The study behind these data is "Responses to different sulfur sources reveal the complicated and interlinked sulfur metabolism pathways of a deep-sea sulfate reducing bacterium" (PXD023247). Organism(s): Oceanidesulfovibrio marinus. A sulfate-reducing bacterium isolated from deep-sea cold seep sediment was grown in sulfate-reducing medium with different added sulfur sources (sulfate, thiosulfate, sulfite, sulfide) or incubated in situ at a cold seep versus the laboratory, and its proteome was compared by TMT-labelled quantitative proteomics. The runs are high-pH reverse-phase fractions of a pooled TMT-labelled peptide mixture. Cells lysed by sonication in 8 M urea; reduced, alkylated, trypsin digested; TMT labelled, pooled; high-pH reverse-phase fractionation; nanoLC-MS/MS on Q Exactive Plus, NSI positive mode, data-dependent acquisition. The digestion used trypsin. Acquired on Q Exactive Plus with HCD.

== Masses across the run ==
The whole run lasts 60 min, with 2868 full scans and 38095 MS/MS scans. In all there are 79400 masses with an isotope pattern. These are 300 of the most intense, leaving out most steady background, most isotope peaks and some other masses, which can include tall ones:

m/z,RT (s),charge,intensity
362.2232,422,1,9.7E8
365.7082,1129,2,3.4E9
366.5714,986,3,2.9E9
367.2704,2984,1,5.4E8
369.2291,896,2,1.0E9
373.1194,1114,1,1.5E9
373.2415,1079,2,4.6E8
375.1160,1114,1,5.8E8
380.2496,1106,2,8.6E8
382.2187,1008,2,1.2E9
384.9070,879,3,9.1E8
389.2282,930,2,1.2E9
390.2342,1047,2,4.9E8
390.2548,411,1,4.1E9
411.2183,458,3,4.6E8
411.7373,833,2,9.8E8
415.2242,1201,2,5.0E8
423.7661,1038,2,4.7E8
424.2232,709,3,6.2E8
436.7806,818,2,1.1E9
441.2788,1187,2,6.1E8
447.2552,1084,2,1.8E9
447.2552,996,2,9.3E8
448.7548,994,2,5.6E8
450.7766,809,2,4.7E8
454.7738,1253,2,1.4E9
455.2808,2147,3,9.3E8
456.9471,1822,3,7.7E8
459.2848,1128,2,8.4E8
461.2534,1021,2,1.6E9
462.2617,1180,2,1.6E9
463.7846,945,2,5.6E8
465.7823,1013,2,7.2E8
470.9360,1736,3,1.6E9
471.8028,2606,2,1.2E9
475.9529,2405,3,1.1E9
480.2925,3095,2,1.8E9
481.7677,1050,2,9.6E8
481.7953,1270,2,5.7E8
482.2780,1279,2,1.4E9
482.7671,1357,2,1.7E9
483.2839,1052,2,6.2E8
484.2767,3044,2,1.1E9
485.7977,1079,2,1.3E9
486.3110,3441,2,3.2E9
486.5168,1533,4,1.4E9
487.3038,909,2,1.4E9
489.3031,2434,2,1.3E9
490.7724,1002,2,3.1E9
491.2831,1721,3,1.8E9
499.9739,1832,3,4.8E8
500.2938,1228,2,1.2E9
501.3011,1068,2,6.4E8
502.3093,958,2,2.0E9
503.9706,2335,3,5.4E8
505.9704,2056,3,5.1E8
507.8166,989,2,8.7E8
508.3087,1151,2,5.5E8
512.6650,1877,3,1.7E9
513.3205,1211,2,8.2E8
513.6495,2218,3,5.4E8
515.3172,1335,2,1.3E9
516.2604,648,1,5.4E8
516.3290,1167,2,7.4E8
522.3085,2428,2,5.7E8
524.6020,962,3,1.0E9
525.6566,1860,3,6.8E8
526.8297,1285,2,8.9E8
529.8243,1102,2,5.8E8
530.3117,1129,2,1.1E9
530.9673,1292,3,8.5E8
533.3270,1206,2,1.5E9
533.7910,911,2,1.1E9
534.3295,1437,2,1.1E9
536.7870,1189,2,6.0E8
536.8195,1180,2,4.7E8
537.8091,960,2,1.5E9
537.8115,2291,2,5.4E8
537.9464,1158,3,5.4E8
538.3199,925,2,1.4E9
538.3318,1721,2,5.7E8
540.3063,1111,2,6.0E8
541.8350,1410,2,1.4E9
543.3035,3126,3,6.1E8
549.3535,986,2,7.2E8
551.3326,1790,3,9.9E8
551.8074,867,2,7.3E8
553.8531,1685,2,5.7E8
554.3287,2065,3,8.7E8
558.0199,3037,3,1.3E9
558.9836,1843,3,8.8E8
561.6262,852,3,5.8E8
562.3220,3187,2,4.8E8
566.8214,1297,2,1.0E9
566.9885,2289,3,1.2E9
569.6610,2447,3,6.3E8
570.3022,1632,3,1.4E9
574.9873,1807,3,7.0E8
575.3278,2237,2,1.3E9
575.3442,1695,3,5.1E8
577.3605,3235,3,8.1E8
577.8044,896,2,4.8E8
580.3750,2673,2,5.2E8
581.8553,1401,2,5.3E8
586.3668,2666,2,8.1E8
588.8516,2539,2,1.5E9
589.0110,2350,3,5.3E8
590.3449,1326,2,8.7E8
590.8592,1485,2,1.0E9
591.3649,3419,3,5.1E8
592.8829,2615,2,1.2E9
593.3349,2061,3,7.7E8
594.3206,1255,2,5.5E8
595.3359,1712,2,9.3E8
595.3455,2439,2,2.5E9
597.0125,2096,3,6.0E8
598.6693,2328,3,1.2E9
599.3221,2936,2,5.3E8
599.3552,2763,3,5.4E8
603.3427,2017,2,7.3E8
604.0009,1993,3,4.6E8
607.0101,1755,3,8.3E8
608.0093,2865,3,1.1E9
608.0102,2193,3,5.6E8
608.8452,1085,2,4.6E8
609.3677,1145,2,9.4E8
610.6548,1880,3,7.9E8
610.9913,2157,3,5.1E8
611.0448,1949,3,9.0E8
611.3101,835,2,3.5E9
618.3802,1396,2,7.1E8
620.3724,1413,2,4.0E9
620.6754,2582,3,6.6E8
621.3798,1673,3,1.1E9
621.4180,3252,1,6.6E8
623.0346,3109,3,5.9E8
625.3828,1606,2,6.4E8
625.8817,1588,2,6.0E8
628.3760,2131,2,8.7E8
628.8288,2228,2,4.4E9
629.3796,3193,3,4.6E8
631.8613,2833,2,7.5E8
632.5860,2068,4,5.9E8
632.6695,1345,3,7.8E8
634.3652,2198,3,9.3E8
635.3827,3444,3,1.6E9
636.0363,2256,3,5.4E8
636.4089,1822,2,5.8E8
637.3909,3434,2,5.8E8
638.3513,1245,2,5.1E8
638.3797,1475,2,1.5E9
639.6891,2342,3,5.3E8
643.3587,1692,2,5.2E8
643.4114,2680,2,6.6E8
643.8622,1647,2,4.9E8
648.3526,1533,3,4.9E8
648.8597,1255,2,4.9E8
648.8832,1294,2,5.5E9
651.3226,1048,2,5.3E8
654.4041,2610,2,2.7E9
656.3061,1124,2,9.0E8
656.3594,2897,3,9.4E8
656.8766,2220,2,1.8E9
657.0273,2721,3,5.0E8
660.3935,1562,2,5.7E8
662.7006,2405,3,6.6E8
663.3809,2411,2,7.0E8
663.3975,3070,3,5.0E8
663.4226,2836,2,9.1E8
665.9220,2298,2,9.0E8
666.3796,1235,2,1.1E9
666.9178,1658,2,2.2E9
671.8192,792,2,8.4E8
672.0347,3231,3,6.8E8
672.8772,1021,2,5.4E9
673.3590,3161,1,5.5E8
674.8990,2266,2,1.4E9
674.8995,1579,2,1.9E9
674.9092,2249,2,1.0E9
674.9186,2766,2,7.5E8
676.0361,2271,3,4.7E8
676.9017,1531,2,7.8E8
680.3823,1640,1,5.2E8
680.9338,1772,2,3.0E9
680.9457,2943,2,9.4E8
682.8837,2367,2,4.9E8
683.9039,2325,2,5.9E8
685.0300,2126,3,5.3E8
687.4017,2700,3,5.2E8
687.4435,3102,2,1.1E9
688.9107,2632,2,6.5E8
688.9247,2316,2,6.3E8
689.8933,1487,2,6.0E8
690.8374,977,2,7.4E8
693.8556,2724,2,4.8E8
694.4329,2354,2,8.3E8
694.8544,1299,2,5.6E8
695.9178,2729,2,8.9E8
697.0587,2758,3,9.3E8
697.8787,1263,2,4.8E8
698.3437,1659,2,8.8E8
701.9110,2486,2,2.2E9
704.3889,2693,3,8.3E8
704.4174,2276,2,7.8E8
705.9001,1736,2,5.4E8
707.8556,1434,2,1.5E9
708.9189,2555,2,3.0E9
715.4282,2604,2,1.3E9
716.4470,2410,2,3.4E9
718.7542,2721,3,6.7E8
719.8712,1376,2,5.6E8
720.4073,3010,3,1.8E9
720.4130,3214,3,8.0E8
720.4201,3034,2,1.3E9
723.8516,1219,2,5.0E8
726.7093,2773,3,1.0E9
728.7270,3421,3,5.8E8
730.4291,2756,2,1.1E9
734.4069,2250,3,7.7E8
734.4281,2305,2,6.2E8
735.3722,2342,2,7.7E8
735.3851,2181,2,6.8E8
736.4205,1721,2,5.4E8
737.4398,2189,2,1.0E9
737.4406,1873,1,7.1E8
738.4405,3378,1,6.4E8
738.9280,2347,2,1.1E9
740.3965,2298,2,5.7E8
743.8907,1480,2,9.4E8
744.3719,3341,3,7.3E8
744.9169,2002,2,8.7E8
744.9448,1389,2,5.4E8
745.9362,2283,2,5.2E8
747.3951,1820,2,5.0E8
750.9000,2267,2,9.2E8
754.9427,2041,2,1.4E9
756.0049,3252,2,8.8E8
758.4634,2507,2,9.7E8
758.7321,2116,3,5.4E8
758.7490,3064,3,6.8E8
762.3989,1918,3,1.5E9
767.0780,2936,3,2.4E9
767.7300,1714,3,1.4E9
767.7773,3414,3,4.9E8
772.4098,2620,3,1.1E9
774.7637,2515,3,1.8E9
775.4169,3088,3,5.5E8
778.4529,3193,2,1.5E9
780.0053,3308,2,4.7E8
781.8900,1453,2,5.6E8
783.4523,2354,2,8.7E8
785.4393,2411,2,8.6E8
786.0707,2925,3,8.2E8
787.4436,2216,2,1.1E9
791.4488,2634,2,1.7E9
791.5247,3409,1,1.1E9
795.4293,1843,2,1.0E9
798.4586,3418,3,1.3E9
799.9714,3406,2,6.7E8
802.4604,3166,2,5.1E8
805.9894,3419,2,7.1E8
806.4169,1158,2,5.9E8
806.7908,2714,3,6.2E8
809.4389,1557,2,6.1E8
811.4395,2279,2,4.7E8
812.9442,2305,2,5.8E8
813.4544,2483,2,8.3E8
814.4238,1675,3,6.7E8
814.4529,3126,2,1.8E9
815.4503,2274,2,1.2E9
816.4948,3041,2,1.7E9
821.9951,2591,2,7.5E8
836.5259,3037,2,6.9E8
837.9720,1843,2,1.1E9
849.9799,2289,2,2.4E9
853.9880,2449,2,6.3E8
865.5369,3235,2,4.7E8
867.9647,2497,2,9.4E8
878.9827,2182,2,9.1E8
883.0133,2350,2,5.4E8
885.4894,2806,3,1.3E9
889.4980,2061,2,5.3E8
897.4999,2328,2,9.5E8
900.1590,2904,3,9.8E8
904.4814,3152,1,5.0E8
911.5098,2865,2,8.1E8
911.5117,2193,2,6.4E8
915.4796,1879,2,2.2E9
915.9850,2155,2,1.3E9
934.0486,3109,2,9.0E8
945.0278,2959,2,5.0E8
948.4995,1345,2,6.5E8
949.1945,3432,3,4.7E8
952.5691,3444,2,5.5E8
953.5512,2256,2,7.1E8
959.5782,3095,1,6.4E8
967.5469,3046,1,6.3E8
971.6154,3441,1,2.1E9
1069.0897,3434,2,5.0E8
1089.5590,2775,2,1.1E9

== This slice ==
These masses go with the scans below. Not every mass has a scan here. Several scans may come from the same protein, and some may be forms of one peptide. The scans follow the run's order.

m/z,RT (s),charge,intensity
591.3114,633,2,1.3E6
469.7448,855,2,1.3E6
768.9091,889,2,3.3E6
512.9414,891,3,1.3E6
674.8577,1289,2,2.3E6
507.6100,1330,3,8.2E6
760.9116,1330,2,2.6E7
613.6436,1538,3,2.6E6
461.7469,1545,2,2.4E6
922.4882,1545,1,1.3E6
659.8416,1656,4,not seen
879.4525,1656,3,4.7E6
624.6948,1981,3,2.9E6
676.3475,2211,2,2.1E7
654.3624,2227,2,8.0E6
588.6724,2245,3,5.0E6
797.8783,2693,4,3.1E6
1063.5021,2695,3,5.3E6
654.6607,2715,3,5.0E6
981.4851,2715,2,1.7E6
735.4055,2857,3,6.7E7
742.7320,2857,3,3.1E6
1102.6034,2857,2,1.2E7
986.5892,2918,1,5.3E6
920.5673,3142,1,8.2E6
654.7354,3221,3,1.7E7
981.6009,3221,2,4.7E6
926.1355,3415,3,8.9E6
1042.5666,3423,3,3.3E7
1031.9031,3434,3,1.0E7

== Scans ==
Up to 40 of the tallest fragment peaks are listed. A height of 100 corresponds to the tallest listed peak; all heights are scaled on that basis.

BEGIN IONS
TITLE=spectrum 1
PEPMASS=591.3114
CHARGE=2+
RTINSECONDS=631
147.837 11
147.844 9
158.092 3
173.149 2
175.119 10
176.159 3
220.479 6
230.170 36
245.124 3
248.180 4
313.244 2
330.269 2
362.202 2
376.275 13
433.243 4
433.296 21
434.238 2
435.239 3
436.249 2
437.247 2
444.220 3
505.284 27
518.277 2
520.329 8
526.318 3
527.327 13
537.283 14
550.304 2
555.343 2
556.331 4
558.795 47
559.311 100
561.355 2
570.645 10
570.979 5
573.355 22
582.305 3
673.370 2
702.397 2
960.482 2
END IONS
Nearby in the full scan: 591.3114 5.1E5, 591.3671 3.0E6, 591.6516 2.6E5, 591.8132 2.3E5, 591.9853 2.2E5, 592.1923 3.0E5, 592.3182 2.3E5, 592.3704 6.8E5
Ranked matches:
1) [+229.1629]-GNTLSAM[+15.9949]SR | 0.90
Peak annotations: [(559.311, "precursor-CH4SO++"), (230.170, "whole tag"), (175.119, "y(1)"), (582.305, "precursor-H2O++"), (158.092, "y(1)-NH3"), (245.124, "y(2)-NH3"), (702.397, "b(5)")]

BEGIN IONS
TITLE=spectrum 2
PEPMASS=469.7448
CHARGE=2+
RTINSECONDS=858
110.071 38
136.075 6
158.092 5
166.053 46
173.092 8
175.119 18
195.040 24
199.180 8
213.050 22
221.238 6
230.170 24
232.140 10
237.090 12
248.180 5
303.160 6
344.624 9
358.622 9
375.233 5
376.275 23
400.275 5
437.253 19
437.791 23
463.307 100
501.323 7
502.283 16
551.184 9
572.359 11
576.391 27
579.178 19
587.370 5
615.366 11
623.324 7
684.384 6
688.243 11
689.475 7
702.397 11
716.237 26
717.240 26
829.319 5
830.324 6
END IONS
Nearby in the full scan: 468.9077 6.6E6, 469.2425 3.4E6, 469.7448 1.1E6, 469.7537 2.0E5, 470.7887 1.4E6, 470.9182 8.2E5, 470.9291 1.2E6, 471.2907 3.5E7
Ranked matches:
1) [+229.1629]-GNTLSAM[+15.9949] | 0.98
Peak annotations: [(166.053, "y(1)"), (230.170, "whole tag"), (502.283, "b(3)"), (237.090, "y(2)"), (702.397, "b(5)"), (615.366, "b(4)"), (173.092, "y(2)-CH4SO"), (684.384, "b(5)-H2O"), (587.370, "a(4)")]

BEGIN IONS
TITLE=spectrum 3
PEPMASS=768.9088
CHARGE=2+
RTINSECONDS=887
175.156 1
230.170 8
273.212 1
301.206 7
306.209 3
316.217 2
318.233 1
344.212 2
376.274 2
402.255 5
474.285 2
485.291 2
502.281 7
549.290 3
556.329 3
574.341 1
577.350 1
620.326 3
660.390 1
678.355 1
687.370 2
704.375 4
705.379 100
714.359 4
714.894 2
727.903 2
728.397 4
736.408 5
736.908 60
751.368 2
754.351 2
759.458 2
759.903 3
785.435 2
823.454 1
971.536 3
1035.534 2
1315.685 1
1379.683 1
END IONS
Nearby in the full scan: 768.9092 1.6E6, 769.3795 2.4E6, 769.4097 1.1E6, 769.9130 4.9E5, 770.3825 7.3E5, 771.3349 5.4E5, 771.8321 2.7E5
Ranked matches:
1) [+229.1629]-NGTPDVM[+15.9949]SNK[+229.1629] | 0.90
Peak annotations: [(736.908, "precursor-CH4SO++"), (230.170, "whole tag"), (502.281, "b(3)"), (714.359, "b(5)"), (759.903, "precursor-H2O++"), (971.536, "y(7)-CH4SO"), (344.212, "b(1)"), (1035.534, "y(7)"), (759.458, "y(5)-CH4SO"), (376.274, "y(1)"), (474.285, "a(3)"), (316.217, "a(1)"), (660.390, "y(4)-CH4SO"), (823.454, "y(5)"), (577.350, "y(3)")]

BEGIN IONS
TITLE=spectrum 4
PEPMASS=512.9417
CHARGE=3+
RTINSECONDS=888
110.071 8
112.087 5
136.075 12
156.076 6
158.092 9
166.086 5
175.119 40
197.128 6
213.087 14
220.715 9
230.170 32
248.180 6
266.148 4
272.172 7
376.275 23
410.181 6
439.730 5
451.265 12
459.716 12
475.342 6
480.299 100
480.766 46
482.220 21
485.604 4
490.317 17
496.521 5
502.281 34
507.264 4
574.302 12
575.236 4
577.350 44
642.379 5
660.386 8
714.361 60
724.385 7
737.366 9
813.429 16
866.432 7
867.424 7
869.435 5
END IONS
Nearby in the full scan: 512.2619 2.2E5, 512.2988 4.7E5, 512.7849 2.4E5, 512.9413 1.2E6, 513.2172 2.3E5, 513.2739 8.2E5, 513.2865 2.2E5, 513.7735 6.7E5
The same neutral mass as scan 3, at another charge and at about the same time. Shared peaks include that scan's b(3), b(5), y(1) and y(3).
Ranked matches:
1) [+229.1629]-NGTPDVM[+15.9949]SNK[+229.1629] | 0.99
Peak annotations: [(714.361, "b(5)"), (577.350, "y(3)"), (502.281, "b(3)"), (230.170, "whole tag"), (376.275, "y(1)"), (490.317, "y(2)"), (813.429, "b(6)"), (660.386, "y(4)-CH4SO"), (724.385, "y(4)"), (507.264, "precursor-NH3+++")]

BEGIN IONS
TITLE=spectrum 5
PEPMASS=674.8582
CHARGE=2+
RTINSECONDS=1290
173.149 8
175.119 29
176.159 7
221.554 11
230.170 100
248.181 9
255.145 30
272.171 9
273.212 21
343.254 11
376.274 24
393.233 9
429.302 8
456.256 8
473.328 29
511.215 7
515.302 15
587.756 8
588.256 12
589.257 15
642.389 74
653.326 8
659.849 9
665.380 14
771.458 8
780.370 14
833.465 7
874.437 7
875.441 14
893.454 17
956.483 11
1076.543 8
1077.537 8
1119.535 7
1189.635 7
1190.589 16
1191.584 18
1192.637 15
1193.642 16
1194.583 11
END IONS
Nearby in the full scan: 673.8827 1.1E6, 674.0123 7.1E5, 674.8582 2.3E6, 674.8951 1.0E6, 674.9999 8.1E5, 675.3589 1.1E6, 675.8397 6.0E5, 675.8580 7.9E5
Ranked matches:
1) [+229.1629]-YGENSLPSPR | 0.99
Peak annotations: [(230.170, "whole tag"), (255.145, "y(2)-NH3"), (175.119, "y(1)"), (893.454, "b(6)"), (875.441, "b(6)-H2O"), (780.370, "b(5)"), (956.483, "y(9)"), (272.171, "y(2)"), (393.233, "b(1)"), (456.256, "y(4)"), (1077.537, "b(8)")]

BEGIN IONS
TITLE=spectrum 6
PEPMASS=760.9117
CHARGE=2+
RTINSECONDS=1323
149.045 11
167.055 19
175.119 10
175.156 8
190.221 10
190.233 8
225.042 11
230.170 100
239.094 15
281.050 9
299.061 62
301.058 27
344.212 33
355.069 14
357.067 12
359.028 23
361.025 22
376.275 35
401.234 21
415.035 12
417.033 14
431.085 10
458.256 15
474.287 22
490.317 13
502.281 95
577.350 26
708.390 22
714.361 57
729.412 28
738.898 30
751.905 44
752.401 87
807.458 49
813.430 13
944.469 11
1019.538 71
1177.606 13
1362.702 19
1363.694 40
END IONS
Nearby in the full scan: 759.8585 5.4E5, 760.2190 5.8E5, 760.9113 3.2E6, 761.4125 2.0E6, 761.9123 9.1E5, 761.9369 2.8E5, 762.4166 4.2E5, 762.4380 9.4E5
Relative to scan 3, the neutral mass is about 15.99 Da lighter. Recurring here: that scan's b(1), b(3), b(5), y(1) and y(3). Shifted by that mass: that scan's y(5) to 807.458, y(7) to 1019.538.
Ranked matches:
1) [+229.1629]-NGTPDVMSNK[+229.1629] | 0.99
Peak annotations: [(230.170, "whole tag"), (502.281, "b(3)"), (752.401, "precursor-NH3++"), (1019.538, "y(7)"), (714.361, "b(5)"), (807.458, "y(5)"), (751.905, "precursor-H2O++"), (376.275, "y(1)"), (344.212, "b(1)"), (577.350, "y(3)"), (708.390, "y(4)"), (474.287, "a(3)"), (401.234, "b(2)"), (1177.606, "y(9)"), (813.430, "b(6)"), (490.317, "y(2)"), (944.469, "b(7)")]

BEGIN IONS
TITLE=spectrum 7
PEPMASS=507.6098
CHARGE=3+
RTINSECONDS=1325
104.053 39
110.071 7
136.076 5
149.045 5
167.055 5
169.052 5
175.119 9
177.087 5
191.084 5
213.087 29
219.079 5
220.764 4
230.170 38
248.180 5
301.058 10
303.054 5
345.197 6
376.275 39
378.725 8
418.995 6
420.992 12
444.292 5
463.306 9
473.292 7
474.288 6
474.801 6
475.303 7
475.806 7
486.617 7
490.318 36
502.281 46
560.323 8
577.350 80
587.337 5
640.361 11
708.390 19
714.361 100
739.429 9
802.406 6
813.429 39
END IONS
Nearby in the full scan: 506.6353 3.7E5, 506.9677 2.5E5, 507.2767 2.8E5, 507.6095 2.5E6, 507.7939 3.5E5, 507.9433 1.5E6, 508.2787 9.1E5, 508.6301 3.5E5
The same neutral mass as scan 6, at another charge and at about the same time. Shared peaks include that scan's b(3), b(5), b(6), y(1), y(2), y(3) and y(4).
Ranked matches:
1) [+229.1629]-NGTPDVMSNK[+229.1629] | 0.99
Peak annotations: [(714.361, "b(5)"), (577.350, "y(3)"), (502.281, "b(3)"), (376.275, "y(1)"), (104.053, "immonium M"), (813.429, "b(6)"), (230.170, "whole tag"), (490.318, "y(2)"), (213.087, "int. PD"), (708.390, "y(4)"), (560.323, "y(3)-NH3"), (473.292, "y(2)-NH3"), (474.288, "a(3)"), (219.079, "int. MS"), (191.084, "int. MS-CO")]

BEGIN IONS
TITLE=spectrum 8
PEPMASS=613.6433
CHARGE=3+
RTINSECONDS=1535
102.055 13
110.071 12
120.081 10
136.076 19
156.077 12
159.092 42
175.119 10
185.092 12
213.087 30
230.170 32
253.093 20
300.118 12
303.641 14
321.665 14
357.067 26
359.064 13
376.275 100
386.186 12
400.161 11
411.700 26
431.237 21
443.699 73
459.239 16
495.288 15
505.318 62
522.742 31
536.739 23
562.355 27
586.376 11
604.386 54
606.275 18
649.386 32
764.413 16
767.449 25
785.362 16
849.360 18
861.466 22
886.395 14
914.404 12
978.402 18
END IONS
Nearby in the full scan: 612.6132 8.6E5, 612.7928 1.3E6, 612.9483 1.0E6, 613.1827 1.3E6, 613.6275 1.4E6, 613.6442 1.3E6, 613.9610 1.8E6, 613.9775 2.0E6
Ranked matches:
1) [+229.1629]-QHM[+15.9949]EDWYVEK[+229.1629] | 0.99
Peak annotations: [(376.275, "y(1)"), (443.699, "b(5)++"), (505.318, "y(2)"), (604.386, "y(3)"), (159.092, "immonium W"), (230.170, "whole tag"), (767.449, "y(4)"), (536.739, "b(6)++"), (136.076, "immonium Y"), (495.288, "b(2)"), (886.395, "b(5)"), (321.665, "b(3)++"), (102.055, "immonium E"), (386.186, "b(4)++"), (110.071, "immonium H"), (586.376, "y(3)-H2O")]
Apparently also in the isolation window: [+229.1629]-NDM[+15.9949]AGDEPDSWK[+229.1629], charge 3, m/z 613.63; its peaks: b(2) 459.239, y(2) 562.355, b(3) 606.275, y(3) 649.386, y(4) 764.413, b(6) 849.360, y(5) 861.466, b(7) 978.402

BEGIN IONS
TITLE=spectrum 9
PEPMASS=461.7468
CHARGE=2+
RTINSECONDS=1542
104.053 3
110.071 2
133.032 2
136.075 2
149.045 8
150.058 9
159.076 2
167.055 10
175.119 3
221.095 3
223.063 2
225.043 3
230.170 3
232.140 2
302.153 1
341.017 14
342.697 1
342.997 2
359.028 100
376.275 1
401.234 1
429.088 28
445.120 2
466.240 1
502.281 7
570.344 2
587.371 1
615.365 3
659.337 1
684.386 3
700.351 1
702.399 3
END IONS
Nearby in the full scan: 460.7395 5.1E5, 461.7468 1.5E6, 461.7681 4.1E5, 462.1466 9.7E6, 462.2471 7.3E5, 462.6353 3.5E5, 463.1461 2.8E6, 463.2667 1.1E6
Relative to scan 2, the neutral mass is about 16.00 Da lighter. Recurring here: that scan's b(3), b(4) and b(5). Shifted by that mass: scan 2's y(1) to 150.058, y(2) to 221.095.
Ranked matches:
1) [+229.1629]-GNTLSAM | 0.85
Peak annotations: [(150.058, "y(1)"), (502.281, "b(3)"), (702.399, "b(5)"), (684.386, "b(5)-H2O"), (221.095, "y(2)"), (104.053, "immonium M"), (615.365, "b(4)"), (230.170, "whole tag"), (587.371, "a(4)"), (401.234, "b(2)")]

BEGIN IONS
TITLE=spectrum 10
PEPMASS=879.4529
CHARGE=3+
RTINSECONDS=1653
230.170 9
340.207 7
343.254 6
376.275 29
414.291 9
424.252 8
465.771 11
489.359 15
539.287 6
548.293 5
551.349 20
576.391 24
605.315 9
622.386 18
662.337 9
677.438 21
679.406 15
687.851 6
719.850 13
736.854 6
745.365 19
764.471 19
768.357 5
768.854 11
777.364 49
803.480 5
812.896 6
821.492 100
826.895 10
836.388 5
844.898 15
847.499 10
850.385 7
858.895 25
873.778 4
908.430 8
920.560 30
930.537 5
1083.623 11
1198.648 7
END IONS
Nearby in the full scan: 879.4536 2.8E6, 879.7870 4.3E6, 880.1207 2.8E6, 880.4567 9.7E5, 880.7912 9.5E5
Ranked matches:
1) [+229.1629]-IAHAGPATM[+15.9949]NNDDYVGSTSLK[+229.1629] | 0.99
Peak annotations: [(821.492, "y(6)"), (777.364, "b(13)++"), (920.560, "y(7)"), (376.275, "y(1)"), (858.895, "b(14)++"), (576.391, "y(3)"), (677.438, "y(4)"), (551.349, "b(3)"), (764.471, "y(5)"), (622.386, "b(4)"), (844.898, "y(13)++"), (489.359, "y(2)"), (679.406, "b(5)"), (719.850, "b(12)++"), (768.854, "b(13)-NH3++"), (465.771, "b(8)-H2O++"), (1083.623, "y(8)"), (847.499, "b(7)"), (230.170, "whole tag"), (414.291, "b(2)"), (662.337, "b(11)++"), (605.315, "b(10)++"), (424.252, "b(7)++"), (908.430, "b(15)++"), (850.385, "b(14)-NH3++"), (340.207, "b(5)++"), (1198.648, "y(9)"), (539.287, "b(9)-H2O++"), (343.254, "b(1)"), (836.388, "y(13)-NH3++"), (548.293, "b(9)++"), (768.357, "b(13)-H2O++"), (930.537, "b(8)-H2O"), (803.480, "y(6)-H2O"), (873.778, "precursor-NH3+++")]

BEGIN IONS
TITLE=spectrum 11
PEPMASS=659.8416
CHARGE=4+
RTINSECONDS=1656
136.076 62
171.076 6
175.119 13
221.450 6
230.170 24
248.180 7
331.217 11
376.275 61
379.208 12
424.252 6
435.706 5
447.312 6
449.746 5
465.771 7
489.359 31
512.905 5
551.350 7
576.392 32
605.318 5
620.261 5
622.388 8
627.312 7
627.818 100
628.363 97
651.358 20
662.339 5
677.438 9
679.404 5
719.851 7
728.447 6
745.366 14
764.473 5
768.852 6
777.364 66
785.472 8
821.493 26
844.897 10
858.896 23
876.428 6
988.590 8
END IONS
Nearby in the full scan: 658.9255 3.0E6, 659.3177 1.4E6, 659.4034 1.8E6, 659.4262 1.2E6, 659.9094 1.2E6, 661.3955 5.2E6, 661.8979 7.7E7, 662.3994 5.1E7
The same neutral mass as scan 10, at another charge and at about the same time. The peaks in common include scan 10's b(14)++, y(1), y(2), y(3), y(4), y(5), y(6) and y(13)++.
Ranked matches:
1) [+229.1629]-IAHAGPATM[+15.9949]NNDDYVGSTSLK[+229.1629] | 0.99
Peak annotations: [(777.364, "b(13)++"), (136.076, "immonium Y"), (376.275, "y(1)"), (576.392, "y(3)"), (489.359, "y(2)"), (821.493, "y(6)"), (230.170, "whole tag"), (858.896, "b(14)++"), (844.897, "y(13)++"), (677.438, "y(4)"), (622.388, "b(4)"), (551.350, "b(3)"), (465.771, "b(8)-H2O++"), (719.851, "b(12)++"), (424.252, "b(7)++"), (768.852, "b(13)-NH3++"), (605.318, "b(10)++"), (662.339, "b(11)++"), (679.404, "b(5)"), (764.473, "y(5)")]

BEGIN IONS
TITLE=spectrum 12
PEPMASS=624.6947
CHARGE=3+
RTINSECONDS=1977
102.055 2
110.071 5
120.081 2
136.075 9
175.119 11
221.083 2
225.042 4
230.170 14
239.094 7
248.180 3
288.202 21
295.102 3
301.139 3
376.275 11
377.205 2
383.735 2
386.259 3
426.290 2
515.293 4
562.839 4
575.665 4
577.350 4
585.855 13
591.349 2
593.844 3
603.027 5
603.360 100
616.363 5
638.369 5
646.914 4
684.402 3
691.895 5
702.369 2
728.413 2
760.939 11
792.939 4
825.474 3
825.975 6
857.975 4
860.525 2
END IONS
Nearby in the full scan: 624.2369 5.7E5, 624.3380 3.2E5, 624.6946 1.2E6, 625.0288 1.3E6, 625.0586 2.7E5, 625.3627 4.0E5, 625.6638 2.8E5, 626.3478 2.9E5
Ranked matches:
1) [+229.1629]-M[+15.9949]LPDK[+229.1629]EGPIELR | 0.99
Peak annotations: [(603.360, "precursor-CH4SO+++"), (288.202, "y(2)"), (230.170, "whole tag"), (585.855, "y(8)++"), (175.119, "y(1)"), (638.369, "b(4)-CH4SO"), (691.895, "y(10)++"), (792.939, "b(10)++"), (684.402, "y(6)"), (702.369, "b(4)"), (728.413, "b(9)++"), (426.290, "b(2)-CH4SO"), (377.205, "b(1)"), (102.055, "immonium E")]

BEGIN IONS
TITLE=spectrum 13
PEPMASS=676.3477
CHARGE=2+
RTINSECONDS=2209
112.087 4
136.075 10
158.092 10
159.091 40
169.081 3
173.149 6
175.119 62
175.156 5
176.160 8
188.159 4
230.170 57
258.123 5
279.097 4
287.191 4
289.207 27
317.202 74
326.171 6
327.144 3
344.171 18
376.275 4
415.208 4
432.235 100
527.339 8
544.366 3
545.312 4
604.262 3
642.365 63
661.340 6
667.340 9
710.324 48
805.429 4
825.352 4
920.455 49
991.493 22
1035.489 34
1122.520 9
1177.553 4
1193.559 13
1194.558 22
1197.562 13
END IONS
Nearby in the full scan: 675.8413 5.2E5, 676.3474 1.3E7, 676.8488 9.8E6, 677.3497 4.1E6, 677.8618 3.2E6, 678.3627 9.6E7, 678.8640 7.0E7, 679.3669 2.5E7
Ranked matches:
1) [+229.1629]-SPLDYDAWR | 0.99
Peak annotations: [(432.235, "y(3)"), (317.202, "b(1)"), (642.365, "b(4)"), (175.119, "y(1)"), (230.170, "whole tag"), (920.455, "b(6)"), (710.324, "y(5)"), (159.091, "immonium W"), (1035.489, "y(8)"), (289.207, "a(1)"), (991.493, "b(7)"), (344.171, "y(2)-NH3"), (136.075, "immonium Y"), (158.092, "y(1)-NH3"), (667.340, "precursor-H2O++"), (527.339, "b(3)"), (326.171, "int. PLD"), (258.123, "int. AW"), (279.097, "int. DY"), (825.352, "y(6)"), (112.087, "immonium R-NH3"), (805.429, "b(5)"), (415.208, "y(3)-NH3"), (604.262, "int. PLDYD")]

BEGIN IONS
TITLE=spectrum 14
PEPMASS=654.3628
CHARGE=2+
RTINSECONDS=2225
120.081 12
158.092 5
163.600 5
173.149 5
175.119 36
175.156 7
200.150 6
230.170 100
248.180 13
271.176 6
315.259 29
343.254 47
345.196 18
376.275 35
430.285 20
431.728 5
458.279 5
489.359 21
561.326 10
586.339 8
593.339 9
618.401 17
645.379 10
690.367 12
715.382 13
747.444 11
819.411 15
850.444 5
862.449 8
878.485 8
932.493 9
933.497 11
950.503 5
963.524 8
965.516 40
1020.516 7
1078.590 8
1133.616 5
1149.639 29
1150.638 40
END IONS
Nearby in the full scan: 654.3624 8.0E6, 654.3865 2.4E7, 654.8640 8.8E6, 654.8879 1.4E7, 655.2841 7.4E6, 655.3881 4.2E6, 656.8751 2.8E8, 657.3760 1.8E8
Ranked matches:
1) [+229.1629]-DIQEFASLR | 0.99
Peak annotations: [(230.170, "whole tag"), (175.119, "y(1)"), (430.285, "a(2)"), (345.196, "b(1)"), (715.382, "b(4)"), (120.081, "immonium F"), (593.339, "y(5)"), (963.524, "y(8)"), (586.339, "b(3)"), (862.449, "b(5)"), (1020.516, "b(7)"), (271.176, "y(2)-NH3"), (850.444, "y(7)"), (458.279, "b(2)"), (158.092, "y(1)-NH3")]
Apparently also in the isolation window: [+229.1629]-ISMEELK[+229.1629], charge 2, m/z 654.39; its peaks: y(1) 376.275, y(2) 489.359, b(3) 561.326, y(3) 618.401, b(4) 690.367, y(4) 747.444, b(5) 819.411, y(5) 878.485, b(6) 932.493, y(6) 965.516

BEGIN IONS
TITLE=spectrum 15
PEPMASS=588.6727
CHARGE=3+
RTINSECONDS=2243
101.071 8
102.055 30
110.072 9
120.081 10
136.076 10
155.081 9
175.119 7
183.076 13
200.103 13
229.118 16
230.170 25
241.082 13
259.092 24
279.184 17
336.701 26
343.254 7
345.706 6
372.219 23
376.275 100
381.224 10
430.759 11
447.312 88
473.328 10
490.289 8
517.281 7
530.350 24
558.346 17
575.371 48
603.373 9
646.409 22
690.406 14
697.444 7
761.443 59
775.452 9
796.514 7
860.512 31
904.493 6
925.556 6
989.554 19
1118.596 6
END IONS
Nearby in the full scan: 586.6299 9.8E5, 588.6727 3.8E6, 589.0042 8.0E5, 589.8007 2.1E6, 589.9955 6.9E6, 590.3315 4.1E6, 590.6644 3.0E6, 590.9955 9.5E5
Ranked matches:
1) [+229.1629]-IM[+15.9949]LSAVEEAQAK[+229.1629] | 0.99
Peak annotations: [(376.275, "y(1)"), (447.312, "y(2)"), (761.443, "b(5)"), (575.371, "y(3)"), (860.512, "b(6)"), (102.055, "immonium E"), (230.170, "whole tag"), (259.092, "int. EE"), (646.409, "y(4)"), (989.554, "b(7)"), (558.346, "y(3)-NH3"), (229.118, "int. VE"), (690.406, "b(4)"), (200.103, "int. AQ"), (241.082, "int. EE-H2O"), (775.452, "y(5)"), (603.373, "b(3)"), (490.289, "b(2)"), (101.071, "immonium Q"), (796.514, "b(6)-CH4SO"), (697.444, "b(5)-CH4SO"), (343.254, "b(1)"), (1118.596, "b(8)"), (925.556, "b(7)-CH4SO"), (904.493, "y(6)")]

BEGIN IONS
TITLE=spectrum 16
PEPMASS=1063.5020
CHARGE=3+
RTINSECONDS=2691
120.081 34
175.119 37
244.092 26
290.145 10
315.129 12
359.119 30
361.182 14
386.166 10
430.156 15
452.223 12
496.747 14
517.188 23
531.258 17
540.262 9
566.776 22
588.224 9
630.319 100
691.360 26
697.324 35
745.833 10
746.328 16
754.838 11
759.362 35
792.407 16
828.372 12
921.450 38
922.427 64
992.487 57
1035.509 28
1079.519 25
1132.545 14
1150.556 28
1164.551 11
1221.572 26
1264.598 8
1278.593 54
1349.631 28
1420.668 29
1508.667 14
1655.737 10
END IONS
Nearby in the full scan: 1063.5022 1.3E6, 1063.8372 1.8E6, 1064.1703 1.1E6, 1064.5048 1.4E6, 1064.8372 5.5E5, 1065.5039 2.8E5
Ranked matches:
1) [+229.1629]-FNAETEASANEDFIAAGGEIYEPTAADR | 0.99
Peak annotations: [(630.319, "y(6)"), (922.427, "y(8)"), (992.487, "b(7)"), (1278.593, "y(12)"), (921.450, "b(6)"), (175.119, "y(1)"), (759.362, "y(7)"), (120.081, "immonium F"), (359.119, "int. NED"), (1420.668, "y(14)"), (1349.631, "y(13)"), (1150.556, "b(9)"), (1035.509, "y(9)"), (244.092, "int. NE"), (691.360, "b(4)"), (1221.572, "y(11)"), (1079.519, "b(8)"), (792.407, "b(5)"), (430.156, "int. ANED"), (361.182, "y(3)"), (1132.545, "b(9)-H2O"), (1508.667, "b(12)"), (315.129, "int. NAE"), (1164.551, "y(10)"), (290.145, "y(2)"), (1655.737, "b(13)"), (1264.598, "b(10)")]

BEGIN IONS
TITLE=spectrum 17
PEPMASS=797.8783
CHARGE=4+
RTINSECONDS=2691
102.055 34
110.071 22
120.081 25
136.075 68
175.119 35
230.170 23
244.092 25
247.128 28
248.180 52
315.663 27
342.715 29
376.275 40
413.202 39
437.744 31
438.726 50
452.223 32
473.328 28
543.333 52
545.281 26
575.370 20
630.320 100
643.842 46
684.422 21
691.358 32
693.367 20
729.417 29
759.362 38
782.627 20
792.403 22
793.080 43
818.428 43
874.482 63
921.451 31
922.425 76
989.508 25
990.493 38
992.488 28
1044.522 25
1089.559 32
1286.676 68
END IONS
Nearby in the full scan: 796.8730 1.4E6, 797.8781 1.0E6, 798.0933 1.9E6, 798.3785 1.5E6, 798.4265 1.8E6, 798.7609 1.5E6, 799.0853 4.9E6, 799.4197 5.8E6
The same neutral mass as scan 16, at another charge and at about the same time. Recurring here: scan 16's b(4), b(5), b(6), b(7), y(1), y(6), y(7) and y(8).
Ranked matches:
1) [+229.1629]-FNAETEASANEDFIAAGGEIYEPTAADR | 0.90
Peak annotations: [(630.320, "y(6)"), (922.425, "y(8)"), (136.075, "immonium Y"), (759.362, "y(7)"), (175.119, "y(1)"), (102.055, "immonium E"), (691.358, "b(4)"), (921.451, "b(6)"), (992.488, "b(7)"), (315.663, "y(6)++"), (120.081, "immonium F"), (244.092, "int. GGE"), (230.170, "whole tag"), (792.403, "b(5)")]

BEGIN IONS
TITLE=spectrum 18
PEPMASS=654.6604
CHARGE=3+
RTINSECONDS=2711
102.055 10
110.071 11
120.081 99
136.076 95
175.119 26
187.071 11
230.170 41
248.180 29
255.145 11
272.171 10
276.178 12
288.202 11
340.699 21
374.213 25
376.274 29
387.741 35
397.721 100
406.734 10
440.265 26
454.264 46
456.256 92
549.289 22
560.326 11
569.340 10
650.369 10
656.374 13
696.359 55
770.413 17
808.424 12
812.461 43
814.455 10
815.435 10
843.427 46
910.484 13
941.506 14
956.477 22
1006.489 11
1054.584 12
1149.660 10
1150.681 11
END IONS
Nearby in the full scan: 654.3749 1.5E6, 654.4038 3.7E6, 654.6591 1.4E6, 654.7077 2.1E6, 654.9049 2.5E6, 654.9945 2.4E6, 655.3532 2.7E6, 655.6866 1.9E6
Against scan 5, the neutral mass is about 613.26 Da heavier. Recurring here: scan 5's y(1), y(2), y(4) and y(9). Moved by the same mass: scan 5's b(1) to 1006.489 (b(6) here).
Ranked matches:
1) [+229.1629]-TSMFFYGENSLPSPR | 0.99
Peak annotations: [(120.081, "immonium F"), (136.076, "immonium Y"), (456.256, "y(4)"), (696.359, "b(4)"), (843.427, "b(5)"), (230.170, "whole tag"), (175.119, "y(1)"), (956.477, "y(9)"), (549.289, "b(3)"), (770.413, "y(7)"), (656.374, "y(6)"), (187.071, "int. GE"), (255.145, "y(2)-NH3"), (1006.489, "b(6)"), (272.171, "y(2)"), (569.340, "y(5)"), (815.435, "a(5)"), (102.055, "immonium E")]

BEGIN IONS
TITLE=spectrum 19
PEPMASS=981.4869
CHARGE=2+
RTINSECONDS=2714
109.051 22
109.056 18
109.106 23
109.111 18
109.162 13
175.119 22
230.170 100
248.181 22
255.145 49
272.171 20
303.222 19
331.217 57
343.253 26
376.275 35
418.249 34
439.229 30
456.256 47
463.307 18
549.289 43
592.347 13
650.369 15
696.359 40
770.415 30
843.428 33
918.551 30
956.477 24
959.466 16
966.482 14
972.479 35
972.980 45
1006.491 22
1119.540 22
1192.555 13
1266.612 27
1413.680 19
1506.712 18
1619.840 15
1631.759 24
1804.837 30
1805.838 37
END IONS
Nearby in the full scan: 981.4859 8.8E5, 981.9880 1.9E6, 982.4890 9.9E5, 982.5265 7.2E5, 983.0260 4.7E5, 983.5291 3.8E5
Same neutral mass as scan 18, in a different charge state and at about the same time. Shared peaks include that scan's b(4), b(5), b(6), y(1), y(2), y(4), y(7) and y(9).
Ranked matches:
1) [+229.1629]-TSMFFYGENSLPSPR | 0.99
Peak annotations: [(230.170, "whole tag"), (331.217, "b(1)"), (255.145, "y(2)-NH3"), (456.256, "y(4)"), (972.980, "precursor-NH3++"), (549.289, "b(3)"), (696.359, "b(4)"), (972.479, "precursor-H2O++"), (418.249, "b(2)"), (843.428, "b(5)"), (770.415, "y(7)"), (439.229, "y(4)-NH3"), (1266.612, "y(11)"), (1631.759, "y(14)"), (956.477, "y(9)"), (175.119, "y(1)"), (1119.540, "y(10)"), (1006.491, "b(6)"), (272.171, "y(2)"), (1413.680, "y(12)"), (303.222, "a(1)"), (1506.712, "b(11)"), (1192.555, "b(8)")]

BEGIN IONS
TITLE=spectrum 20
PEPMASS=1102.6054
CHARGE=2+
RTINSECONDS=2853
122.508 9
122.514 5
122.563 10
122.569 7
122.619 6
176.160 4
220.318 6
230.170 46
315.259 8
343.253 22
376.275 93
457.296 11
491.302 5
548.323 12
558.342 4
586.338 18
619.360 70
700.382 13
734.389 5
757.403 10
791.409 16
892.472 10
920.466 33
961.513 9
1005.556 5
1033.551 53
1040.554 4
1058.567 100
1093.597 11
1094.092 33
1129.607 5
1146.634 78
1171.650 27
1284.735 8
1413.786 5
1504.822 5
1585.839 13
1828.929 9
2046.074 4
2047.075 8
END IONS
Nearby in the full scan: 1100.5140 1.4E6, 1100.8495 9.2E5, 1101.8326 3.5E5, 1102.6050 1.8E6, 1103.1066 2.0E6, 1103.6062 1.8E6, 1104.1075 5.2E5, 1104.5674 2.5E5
Ranked matches:
1) [+229.1629]-LNENGYILPGLGDAGDK[+229.1629] | 0.99
Peak annotations: [(1058.567, "y(9)"), (376.275, "y(1)"), (1146.634, "b(8)"), (619.360, "y(4)"), (1033.551, "b(7)"), (230.170, "whole tag"), (920.466, "b(6)"), (1094.092, "precursor-NH3++"), (1171.650, "y(10)"), (343.253, "b(1)"), (586.338, "b(3)"), (791.409, "y(6)"), (700.382, "b(4)"), (1585.839, "b(13)"), (548.323, "y(3)"), (1093.597, "precursor-H2O++"), (457.296, "b(2)"), (892.472, "a(6)"), (757.403, "b(5)"), (961.513, "y(8)"), (1828.929, "b(16)"), (1284.735, "y(11)"), (315.259, "a(1)"), (1129.607, "b(8)-NH3"), (1413.786, "b(11)"), (1005.556, "a(7)"), (1504.822, "y(13)"), (491.302, "y(2)"), (734.389, "y(5)"), (1040.554, "y(9)-H2O"), (558.342, "a(3)")]

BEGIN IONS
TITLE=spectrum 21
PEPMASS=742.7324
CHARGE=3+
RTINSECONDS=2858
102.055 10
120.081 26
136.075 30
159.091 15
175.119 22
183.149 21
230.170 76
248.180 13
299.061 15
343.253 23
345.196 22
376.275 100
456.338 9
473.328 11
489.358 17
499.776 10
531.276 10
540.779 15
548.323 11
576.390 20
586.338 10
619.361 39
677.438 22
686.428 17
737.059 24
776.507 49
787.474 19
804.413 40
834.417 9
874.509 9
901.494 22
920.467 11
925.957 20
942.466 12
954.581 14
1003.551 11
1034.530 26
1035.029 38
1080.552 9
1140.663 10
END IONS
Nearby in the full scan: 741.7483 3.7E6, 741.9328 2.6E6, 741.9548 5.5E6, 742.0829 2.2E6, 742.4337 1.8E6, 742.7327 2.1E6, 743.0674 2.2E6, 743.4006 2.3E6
Ranked matches:
1) [+229.1629]-LNENGYILPGLGDAGDK[+229.1629] and a sodium ion in place of a proton (+21.982 Da), position not fixed by the fragments | 0.40
Peak annotations: [(376.275, "y(1)"), (230.170, "whole tag"), (619.361, "y(4)"), (136.075, "immonium Y"), (737.059, "precursor-NH3+++"), (343.253, "b(1)"), (540.779, "y(9)++"), (942.466, "y(16)++"), (548.323, "y(3)"), (920.467, "b(6)"), (102.055, "immonium E"), (586.338, "b(3)"), (1080.552, "y(9)")]

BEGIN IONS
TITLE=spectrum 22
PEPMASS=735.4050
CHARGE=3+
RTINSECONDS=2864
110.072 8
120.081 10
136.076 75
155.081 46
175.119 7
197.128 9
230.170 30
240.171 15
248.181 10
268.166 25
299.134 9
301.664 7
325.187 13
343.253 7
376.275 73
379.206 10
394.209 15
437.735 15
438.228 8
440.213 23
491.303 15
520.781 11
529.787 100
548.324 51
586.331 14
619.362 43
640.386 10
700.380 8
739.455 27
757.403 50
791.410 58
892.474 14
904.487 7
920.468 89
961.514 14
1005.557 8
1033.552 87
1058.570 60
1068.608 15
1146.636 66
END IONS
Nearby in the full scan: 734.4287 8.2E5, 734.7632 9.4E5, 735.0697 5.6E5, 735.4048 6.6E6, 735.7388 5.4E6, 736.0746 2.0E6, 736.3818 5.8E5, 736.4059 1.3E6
The same neutral mass as scan 20, at another charge and at about the same time. Shared peaks include that scan's b(8), y(1), y(2), y(3), y(4), y(6), y(8) and y(9).
Ranked matches:
1) [+229.1629]-LNENGYILPGLGDAGDK[+229.1629] | 0.99
Peak annotations: [(529.787, "y(9)++"), (920.468, "b(6)"), (1033.552, "b(7)"), (136.076, "immonium Y"), (376.275, "y(1)"), (1146.636, "b(8)"), (1058.570, "y(9)"), (791.410, "y(6)"), (548.324, "y(3)"), (757.403, "b(5)"), (155.081, "int. PG"), (619.362, "y(4)"), (230.170, "whole tag"), (268.166, "int. LPG"), (440.213, "int. PGLGD"), (491.303, "y(2)"), (892.474, "a(6)"), (961.514, "y(8)"), (325.187, "int. PGLG"), (520.781, "y(9)-H2O++"), (1005.557, "a(7)"), (700.380, "b(4)"), (343.253, "b(1)"), (904.487, "y(7)")]

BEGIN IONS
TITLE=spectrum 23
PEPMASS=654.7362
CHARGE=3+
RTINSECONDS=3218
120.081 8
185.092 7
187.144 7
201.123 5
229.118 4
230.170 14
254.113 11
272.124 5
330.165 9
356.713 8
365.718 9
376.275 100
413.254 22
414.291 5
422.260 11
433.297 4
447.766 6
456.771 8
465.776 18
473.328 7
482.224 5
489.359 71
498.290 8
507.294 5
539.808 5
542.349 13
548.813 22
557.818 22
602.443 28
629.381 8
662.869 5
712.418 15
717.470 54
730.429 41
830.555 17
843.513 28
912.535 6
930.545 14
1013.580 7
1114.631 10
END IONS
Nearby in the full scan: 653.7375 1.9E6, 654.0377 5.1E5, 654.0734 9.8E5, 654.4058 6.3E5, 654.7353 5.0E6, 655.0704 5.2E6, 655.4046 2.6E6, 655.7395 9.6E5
Ranked matches:
1) [+229.1629]-LATGGTLSTTIDLLK[+229.1629] | 0.99
Peak annotations: [(376.275, "y(1)"), (489.359, "y(2)"), (717.470, "y(4)"), (730.429, "b(6)"), (602.443, "y(3)"), (843.513, "b(7)"), (830.555, "y(5)"), (712.418, "b(6)-H2O"), (230.170, "whole tag"), (930.545, "b(8)"), (1114.631, "b(10)-H2O"), (330.165, "int. TID"), (629.381, "b(5)"), (1013.580, "b(9)-H2O"), (912.535, "b(8)-H2O"), (414.291, "b(2)"), (201.123, "int. LS"), (229.118, "int. ID")]

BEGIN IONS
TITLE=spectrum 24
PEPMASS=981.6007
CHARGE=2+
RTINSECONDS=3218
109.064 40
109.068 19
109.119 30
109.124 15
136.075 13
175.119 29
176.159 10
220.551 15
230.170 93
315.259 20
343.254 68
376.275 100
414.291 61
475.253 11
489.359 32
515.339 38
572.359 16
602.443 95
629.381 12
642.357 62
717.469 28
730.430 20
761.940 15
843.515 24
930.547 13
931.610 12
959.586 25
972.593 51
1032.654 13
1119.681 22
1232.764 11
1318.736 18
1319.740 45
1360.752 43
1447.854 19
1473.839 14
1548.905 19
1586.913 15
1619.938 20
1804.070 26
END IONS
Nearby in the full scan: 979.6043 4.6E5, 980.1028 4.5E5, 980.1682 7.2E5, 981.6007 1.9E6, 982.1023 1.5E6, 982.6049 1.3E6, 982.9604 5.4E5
Same neutral mass as scan 23, at another charge and at about the same time. The peaks in common include scan 23's b(5), b(6), b(7), b(8), y(1), y(2), y(3) and y(4).
Ranked matches:
1) [+229.1629]-LATGGTLSTTIDLLK[+229.1629] | 0.99
Peak annotations: [(376.275, "y(1)"), (602.443, "y(3)"), (230.170, "whole tag"), (343.254, "b(1)"), (414.291, "b(2)"), (972.593, "precursor-H2O++"), (1360.752, "b(12)"), (515.339, "b(3)"), (489.359, "y(2)"), (717.469, "y(4)"), (843.515, "b(7)"), (1119.681, "y(8)"), (730.430, "b(6)"), (1619.938, "y(14)"), (315.259, "a(1)"), (1548.905, "y(13)"), (1447.854, "y(12)"), (572.359, "b(4)"), (1586.913, "b(14)"), (1473.839, "b(13)"), (930.547, "b(8)"), (1032.654, "y(7)"), (629.381, "b(5)"), (931.610, "y(6)"), (1232.764, "y(9)")]

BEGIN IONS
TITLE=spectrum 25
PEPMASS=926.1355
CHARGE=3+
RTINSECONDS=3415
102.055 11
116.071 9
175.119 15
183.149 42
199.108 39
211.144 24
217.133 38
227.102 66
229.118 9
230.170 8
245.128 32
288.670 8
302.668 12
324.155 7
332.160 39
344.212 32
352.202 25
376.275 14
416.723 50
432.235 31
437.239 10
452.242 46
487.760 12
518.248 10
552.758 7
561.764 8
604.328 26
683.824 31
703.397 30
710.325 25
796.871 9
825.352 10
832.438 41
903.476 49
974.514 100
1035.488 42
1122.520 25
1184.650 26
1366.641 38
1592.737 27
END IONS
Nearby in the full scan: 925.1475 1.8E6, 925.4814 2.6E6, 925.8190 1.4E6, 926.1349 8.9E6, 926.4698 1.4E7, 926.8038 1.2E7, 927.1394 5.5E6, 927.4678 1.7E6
Relative to scan 13, the neutral mass is about 1424.70 Da heavier. Recurring here: scan 13's y(1), y(3), y(5), y(6) and y(8).
Ranked matches:
1) [+229.1629]-NPYVEAAPLPEPFSPLDYDAWR | 0.99
Peak annotations: [(974.514, "b(7)"), (227.102, "int. PE"), (903.476, "b(6)"), (183.149, "int. PL-CO"), (1035.488, "y(8)"), (832.438, "b(5)"), (332.160, "int. PFS"), (199.108, "int. PE-CO"), (1366.641, "y(11)"), (217.133, "int. PF-CO"), (245.128, "int. PF"), (344.212, "b(1)"), (683.824, "y(11)++"), (432.235, "y(3)"), (703.397, "b(4)"), (1592.737, "y(13)"), (604.328, "b(3)"), (1184.650, "b(9)"), (1122.520, "y(9)"), (710.325, "y(5)"), (211.144, "int. PL"), (175.119, "y(1)"), (102.055, "immonium E"), (437.239, "int. PLPE"), (518.248, "y(8)++"), (825.352, "y(6)"), (229.118, "int. VE"), (796.871, "y(13)++"), (561.764, "y(9)++"), (230.170, "whole tag"), (552.758, "y(9)-H2O++"), (324.155, "int. PEP")]

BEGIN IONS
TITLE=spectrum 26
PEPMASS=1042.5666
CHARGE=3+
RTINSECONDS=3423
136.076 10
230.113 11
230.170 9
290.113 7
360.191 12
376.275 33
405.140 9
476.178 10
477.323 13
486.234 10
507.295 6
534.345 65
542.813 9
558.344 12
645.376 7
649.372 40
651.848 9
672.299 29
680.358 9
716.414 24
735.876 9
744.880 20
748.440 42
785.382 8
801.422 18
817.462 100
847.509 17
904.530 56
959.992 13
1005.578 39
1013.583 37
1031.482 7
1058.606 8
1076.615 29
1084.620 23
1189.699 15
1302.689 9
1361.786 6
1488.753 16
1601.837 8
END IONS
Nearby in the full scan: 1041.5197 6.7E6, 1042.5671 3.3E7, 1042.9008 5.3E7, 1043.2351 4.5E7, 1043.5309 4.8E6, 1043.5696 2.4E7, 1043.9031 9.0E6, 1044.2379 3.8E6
Ranked matches:
1) [+229.1629]-SLGASATPVAW[+31.9898]GELYTALATGVVDGTK[+229.1629] | 0.90
Peak annotations: [(817.462, "b(7)"), (534.345, "y(3)"), (904.530, "y(7)"), (748.440, "y(5)"), (649.372, "y(4)"), (1005.578, "y(8)"), (1013.583, "b(9)"), (376.275, "y(1)"), (672.299, "int. PVAW[+31.9898]GE"), (1076.615, "y(9)"), (716.414, "b(6)"), (1084.620, "b(10)"), (847.509, "y(6)"), (1488.753, "b(13)"), (1189.699, "y(10)"), (477.323, "y(2)"), (558.344, "b(4)"), (230.113, "int. ASA"), (486.234, "int. PVAW[+31.9898]"), (476.178, "int. AW[+31.9898]GE"), (136.076, "immonium Y"), (405.140, "int. W[+31.9898]GE"), (1302.689, "b(11)"), (230.170, "whole tag"), (1601.837, "b(14)"), (1058.606, "y(9)-H2O"), (290.113, "int. AW[+31.9898]"), (645.376, "b(5)"), (1361.786, "y(12)")]

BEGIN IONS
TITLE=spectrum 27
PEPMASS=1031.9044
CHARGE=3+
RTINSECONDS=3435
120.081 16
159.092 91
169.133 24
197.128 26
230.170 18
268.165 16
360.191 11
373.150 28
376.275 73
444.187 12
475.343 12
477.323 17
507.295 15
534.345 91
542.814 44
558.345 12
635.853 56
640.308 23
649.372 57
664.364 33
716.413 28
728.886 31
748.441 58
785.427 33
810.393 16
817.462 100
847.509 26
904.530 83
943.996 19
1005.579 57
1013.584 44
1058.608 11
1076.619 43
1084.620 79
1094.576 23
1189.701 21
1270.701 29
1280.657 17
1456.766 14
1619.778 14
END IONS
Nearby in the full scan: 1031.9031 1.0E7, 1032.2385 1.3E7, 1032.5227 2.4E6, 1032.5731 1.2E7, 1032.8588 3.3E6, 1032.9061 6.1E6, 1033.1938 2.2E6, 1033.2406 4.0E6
Against scan 26, this peptide measures about 31.99 Da lighter. Shared peaks include scan 26's y(3), y(4), y(5), y(6), y(7), y(8), y(9) and y(10). Moved by the same mass: scan 26's b(11) to 1270.701, b(13) to 1456.766.
Ranked matches:
1) [+229.1629]-SLGASATPVAWGELYTALATGVVDGTK[+229.1629] | 0.99
Peak annotations: [(817.462, "b(7)"), (534.345, "y(3)"), (159.092, "immonium W"), (904.530, "y(7)"), (1084.620, "b(10)"), (376.275, "y(1)"), (748.441, "y(5)"), (1005.579, "y(8)"), (649.372, "y(4)"), (1013.584, "b(9)"), (1076.619, "y(9)"), (1270.701, "b(11)"), (373.150, "int. WGE"), (716.413, "b(6)"), (197.128, "int. PV"), (847.509, "y(6)"), (169.133, "int. PV-CO"), (640.308, "int. PVAWGE"), (1189.701, "y(10)"), (230.170, "whole tag"), (477.323, "y(2)"), (268.165, "int. PVA"), (1456.766, "b(13)"), (558.345, "b(4)"), (444.187, "int. AWGE"), (1058.608, "y(9)-H2O")]

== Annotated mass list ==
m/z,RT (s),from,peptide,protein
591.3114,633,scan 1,[+229.1629]-GNTLSAM[+15.9949]SR,Uncharacterized protein (A0A6P1ZMY7)
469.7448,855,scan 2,[+229.1629]-GNTLSAM[+15.9949],Uncharacterized protein (A0A6P1ZMY7)
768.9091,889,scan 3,[+229.1629]-NGTPDVM[+15.9949]SNK[+229.1629],"Tripartite ATP-independent transporter solute receptor, DctP family (A0ABX6NGK5)"
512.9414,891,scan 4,[+229.1629]-NGTPDVM[+15.9949]SNK[+229.1629],"Tripartite ATP-independent transporter solute receptor, DctP family (A0ABX6NGK5)"
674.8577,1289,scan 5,[+229.1629]-YGENSLPSPR,Glucan biosynthesis protein D (A0A6P1ZII5)
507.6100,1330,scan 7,[+229.1629]-NGTPDVMSNK[+229.1629],"Tripartite ATP-independent transporter solute receptor, DctP family (A0ABX6NGK5)"
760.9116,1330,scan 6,[+229.1629]-NGTPDVMSNK[+229.1629],"Tripartite ATP-independent transporter solute receptor, DctP family (A0ABX6NGK5)"
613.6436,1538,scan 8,[+229.1629]-QHM[+15.9949]EDWYVEK[+229.1629],"Tripartite ATP-independent transporter solute receptor, DctP family (A0ABX6NGK5)"
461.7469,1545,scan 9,[+229.1629]-GNTLSAM,Uncharacterized protein (A0A6P1ZMY7)
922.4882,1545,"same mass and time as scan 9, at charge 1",[+229.1629]-GNTLSAM,Uncharacterized protein (A0A6P1ZMY7)
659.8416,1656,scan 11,[+229.1629]-IAHAGPATM[+15.9949]NNDDYVGSTSLK[+229.1629],"Tripartite ATP-independent transporter solute receptor, DctP family (A0ABX6NGK5)"
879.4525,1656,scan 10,[+229.1629]-IAHAGPATM[+15.9949]NNDDYVGSTSLK[+229.1629],"Tripartite ATP-independent transporter solute receptor, DctP family (A0ABX6NGK5)"
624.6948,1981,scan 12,[+229.1629]-M[+15.9949]LPDK[+229.1629]EGPIELR,Glucan biosynthesis protein D (A0A6P1ZII5)
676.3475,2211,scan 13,[+229.1629]-SPLDYDAWR,Glucan biosynthesis protein D (A0A6P1ZII5)
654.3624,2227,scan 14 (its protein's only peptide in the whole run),[+229.1629]-DIQEFASLR,MerR family transcriptional regulator (A0A6P1ZJL7) (rests on one peptide)
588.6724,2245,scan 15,[+229.1629]-IM[+15.9949]LSAVEEAQAK[+229.1629],"Tripartite ATP-independent transporter solute receptor, DctP family (A0ABX6NGK5)"
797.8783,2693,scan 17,[+229.1629]-FNAETEASANEDFIAAGGEIYEPTAADR,"Tripartite ATP-independent transporter solute receptor, DctP family (A0ABX6NGK5)"
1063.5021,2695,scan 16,[+229.1629]-FNAETEASANEDFIAAGGEIYEPTAADR,"Tripartite ATP-independent transporter solute receptor, DctP family (A0ABX6NGK5)"
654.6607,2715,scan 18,[+229.1629]-TSMFFYGENSLPSPR,Glucan biosynthesis protein D (A0A6P1ZII5)
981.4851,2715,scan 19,[+229.1629]-TSMFFYGENSLPSPR,Glucan biosynthesis protein D (A0A6P1ZII5)
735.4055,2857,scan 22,[+229.1629]-LNENGYILPGLGDAGDK[+229.1629],upp
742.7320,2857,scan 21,"[+229.1629]-LNENGYILPGLGDAGDK[+229.1629], carrying a sodium ion in place of a proton (+21.982 Da) at an undetermined site (only a guess)","upp, if the peptide is right"
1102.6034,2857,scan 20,[+229.1629]-LNENGYILPGLGDAGDK[+229.1629],upp
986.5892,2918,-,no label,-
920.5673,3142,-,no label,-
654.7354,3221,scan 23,[+229.1629]-LATGGTLSTTIDLLK[+229.1629],upp
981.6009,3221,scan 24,[+229.1629]-LATGGTLSTTIDLLK[+229.1629],upp
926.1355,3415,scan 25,[+229.1629]-NPYVEAAPLPEPFSPLDYDAWR,Glucan biosynthesis protein D (A0A6P1ZII5)
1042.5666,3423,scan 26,[+229.1629]-SLGASATPVAW[+31.9898]GELYTALATGVVDGTK[+229.1629],"Tripartite ATP-independent transporter solute receptor, DctP family (A0ABX6NGK5)"
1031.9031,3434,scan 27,[+229.1629]-SLGASATPVAWGELYTALATGVVDGTK[+229.1629],"Tripartite ATP-independent transporter solute receptor, DctP family (A0ABX6NGK5)"

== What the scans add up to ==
- Scans 1, 2 and 9: 2 peptides of Uncharacterized protein (DQK91_01665, A0A6P1ZMY7). These scans cover residues 178-186 of its 245 residues.
- Scans 3, 4, 6, 7, 8, 10, 11, 15, 16, 17, 26 and 27: 6 peptides of Tripartite ATP-independent transporter solute receptor, DctP family (E8L03_12825, A0ABX6NGK5). These scans cover residues 41-61, 198-234, 286-313, 321-330 and 338-349 of its 353 residues.
- Scans 5, 12, 13, 18, 19 and 25: 5 peptides of Glucan biosynthesis protein D (DQK91_08530, A0A6P1ZII5). These scans cover residues 59-80, 272-286 and 509-520 of its 544 residues.
- Scans 20, 22, 23 and 24: 2 peptides of Uracil phosphoribosyltransferase (upp, A0A6P1ZEZ9). These scans cover residues 132-146 and 186-202 of its 207 residues. Scan 21 may belong here too.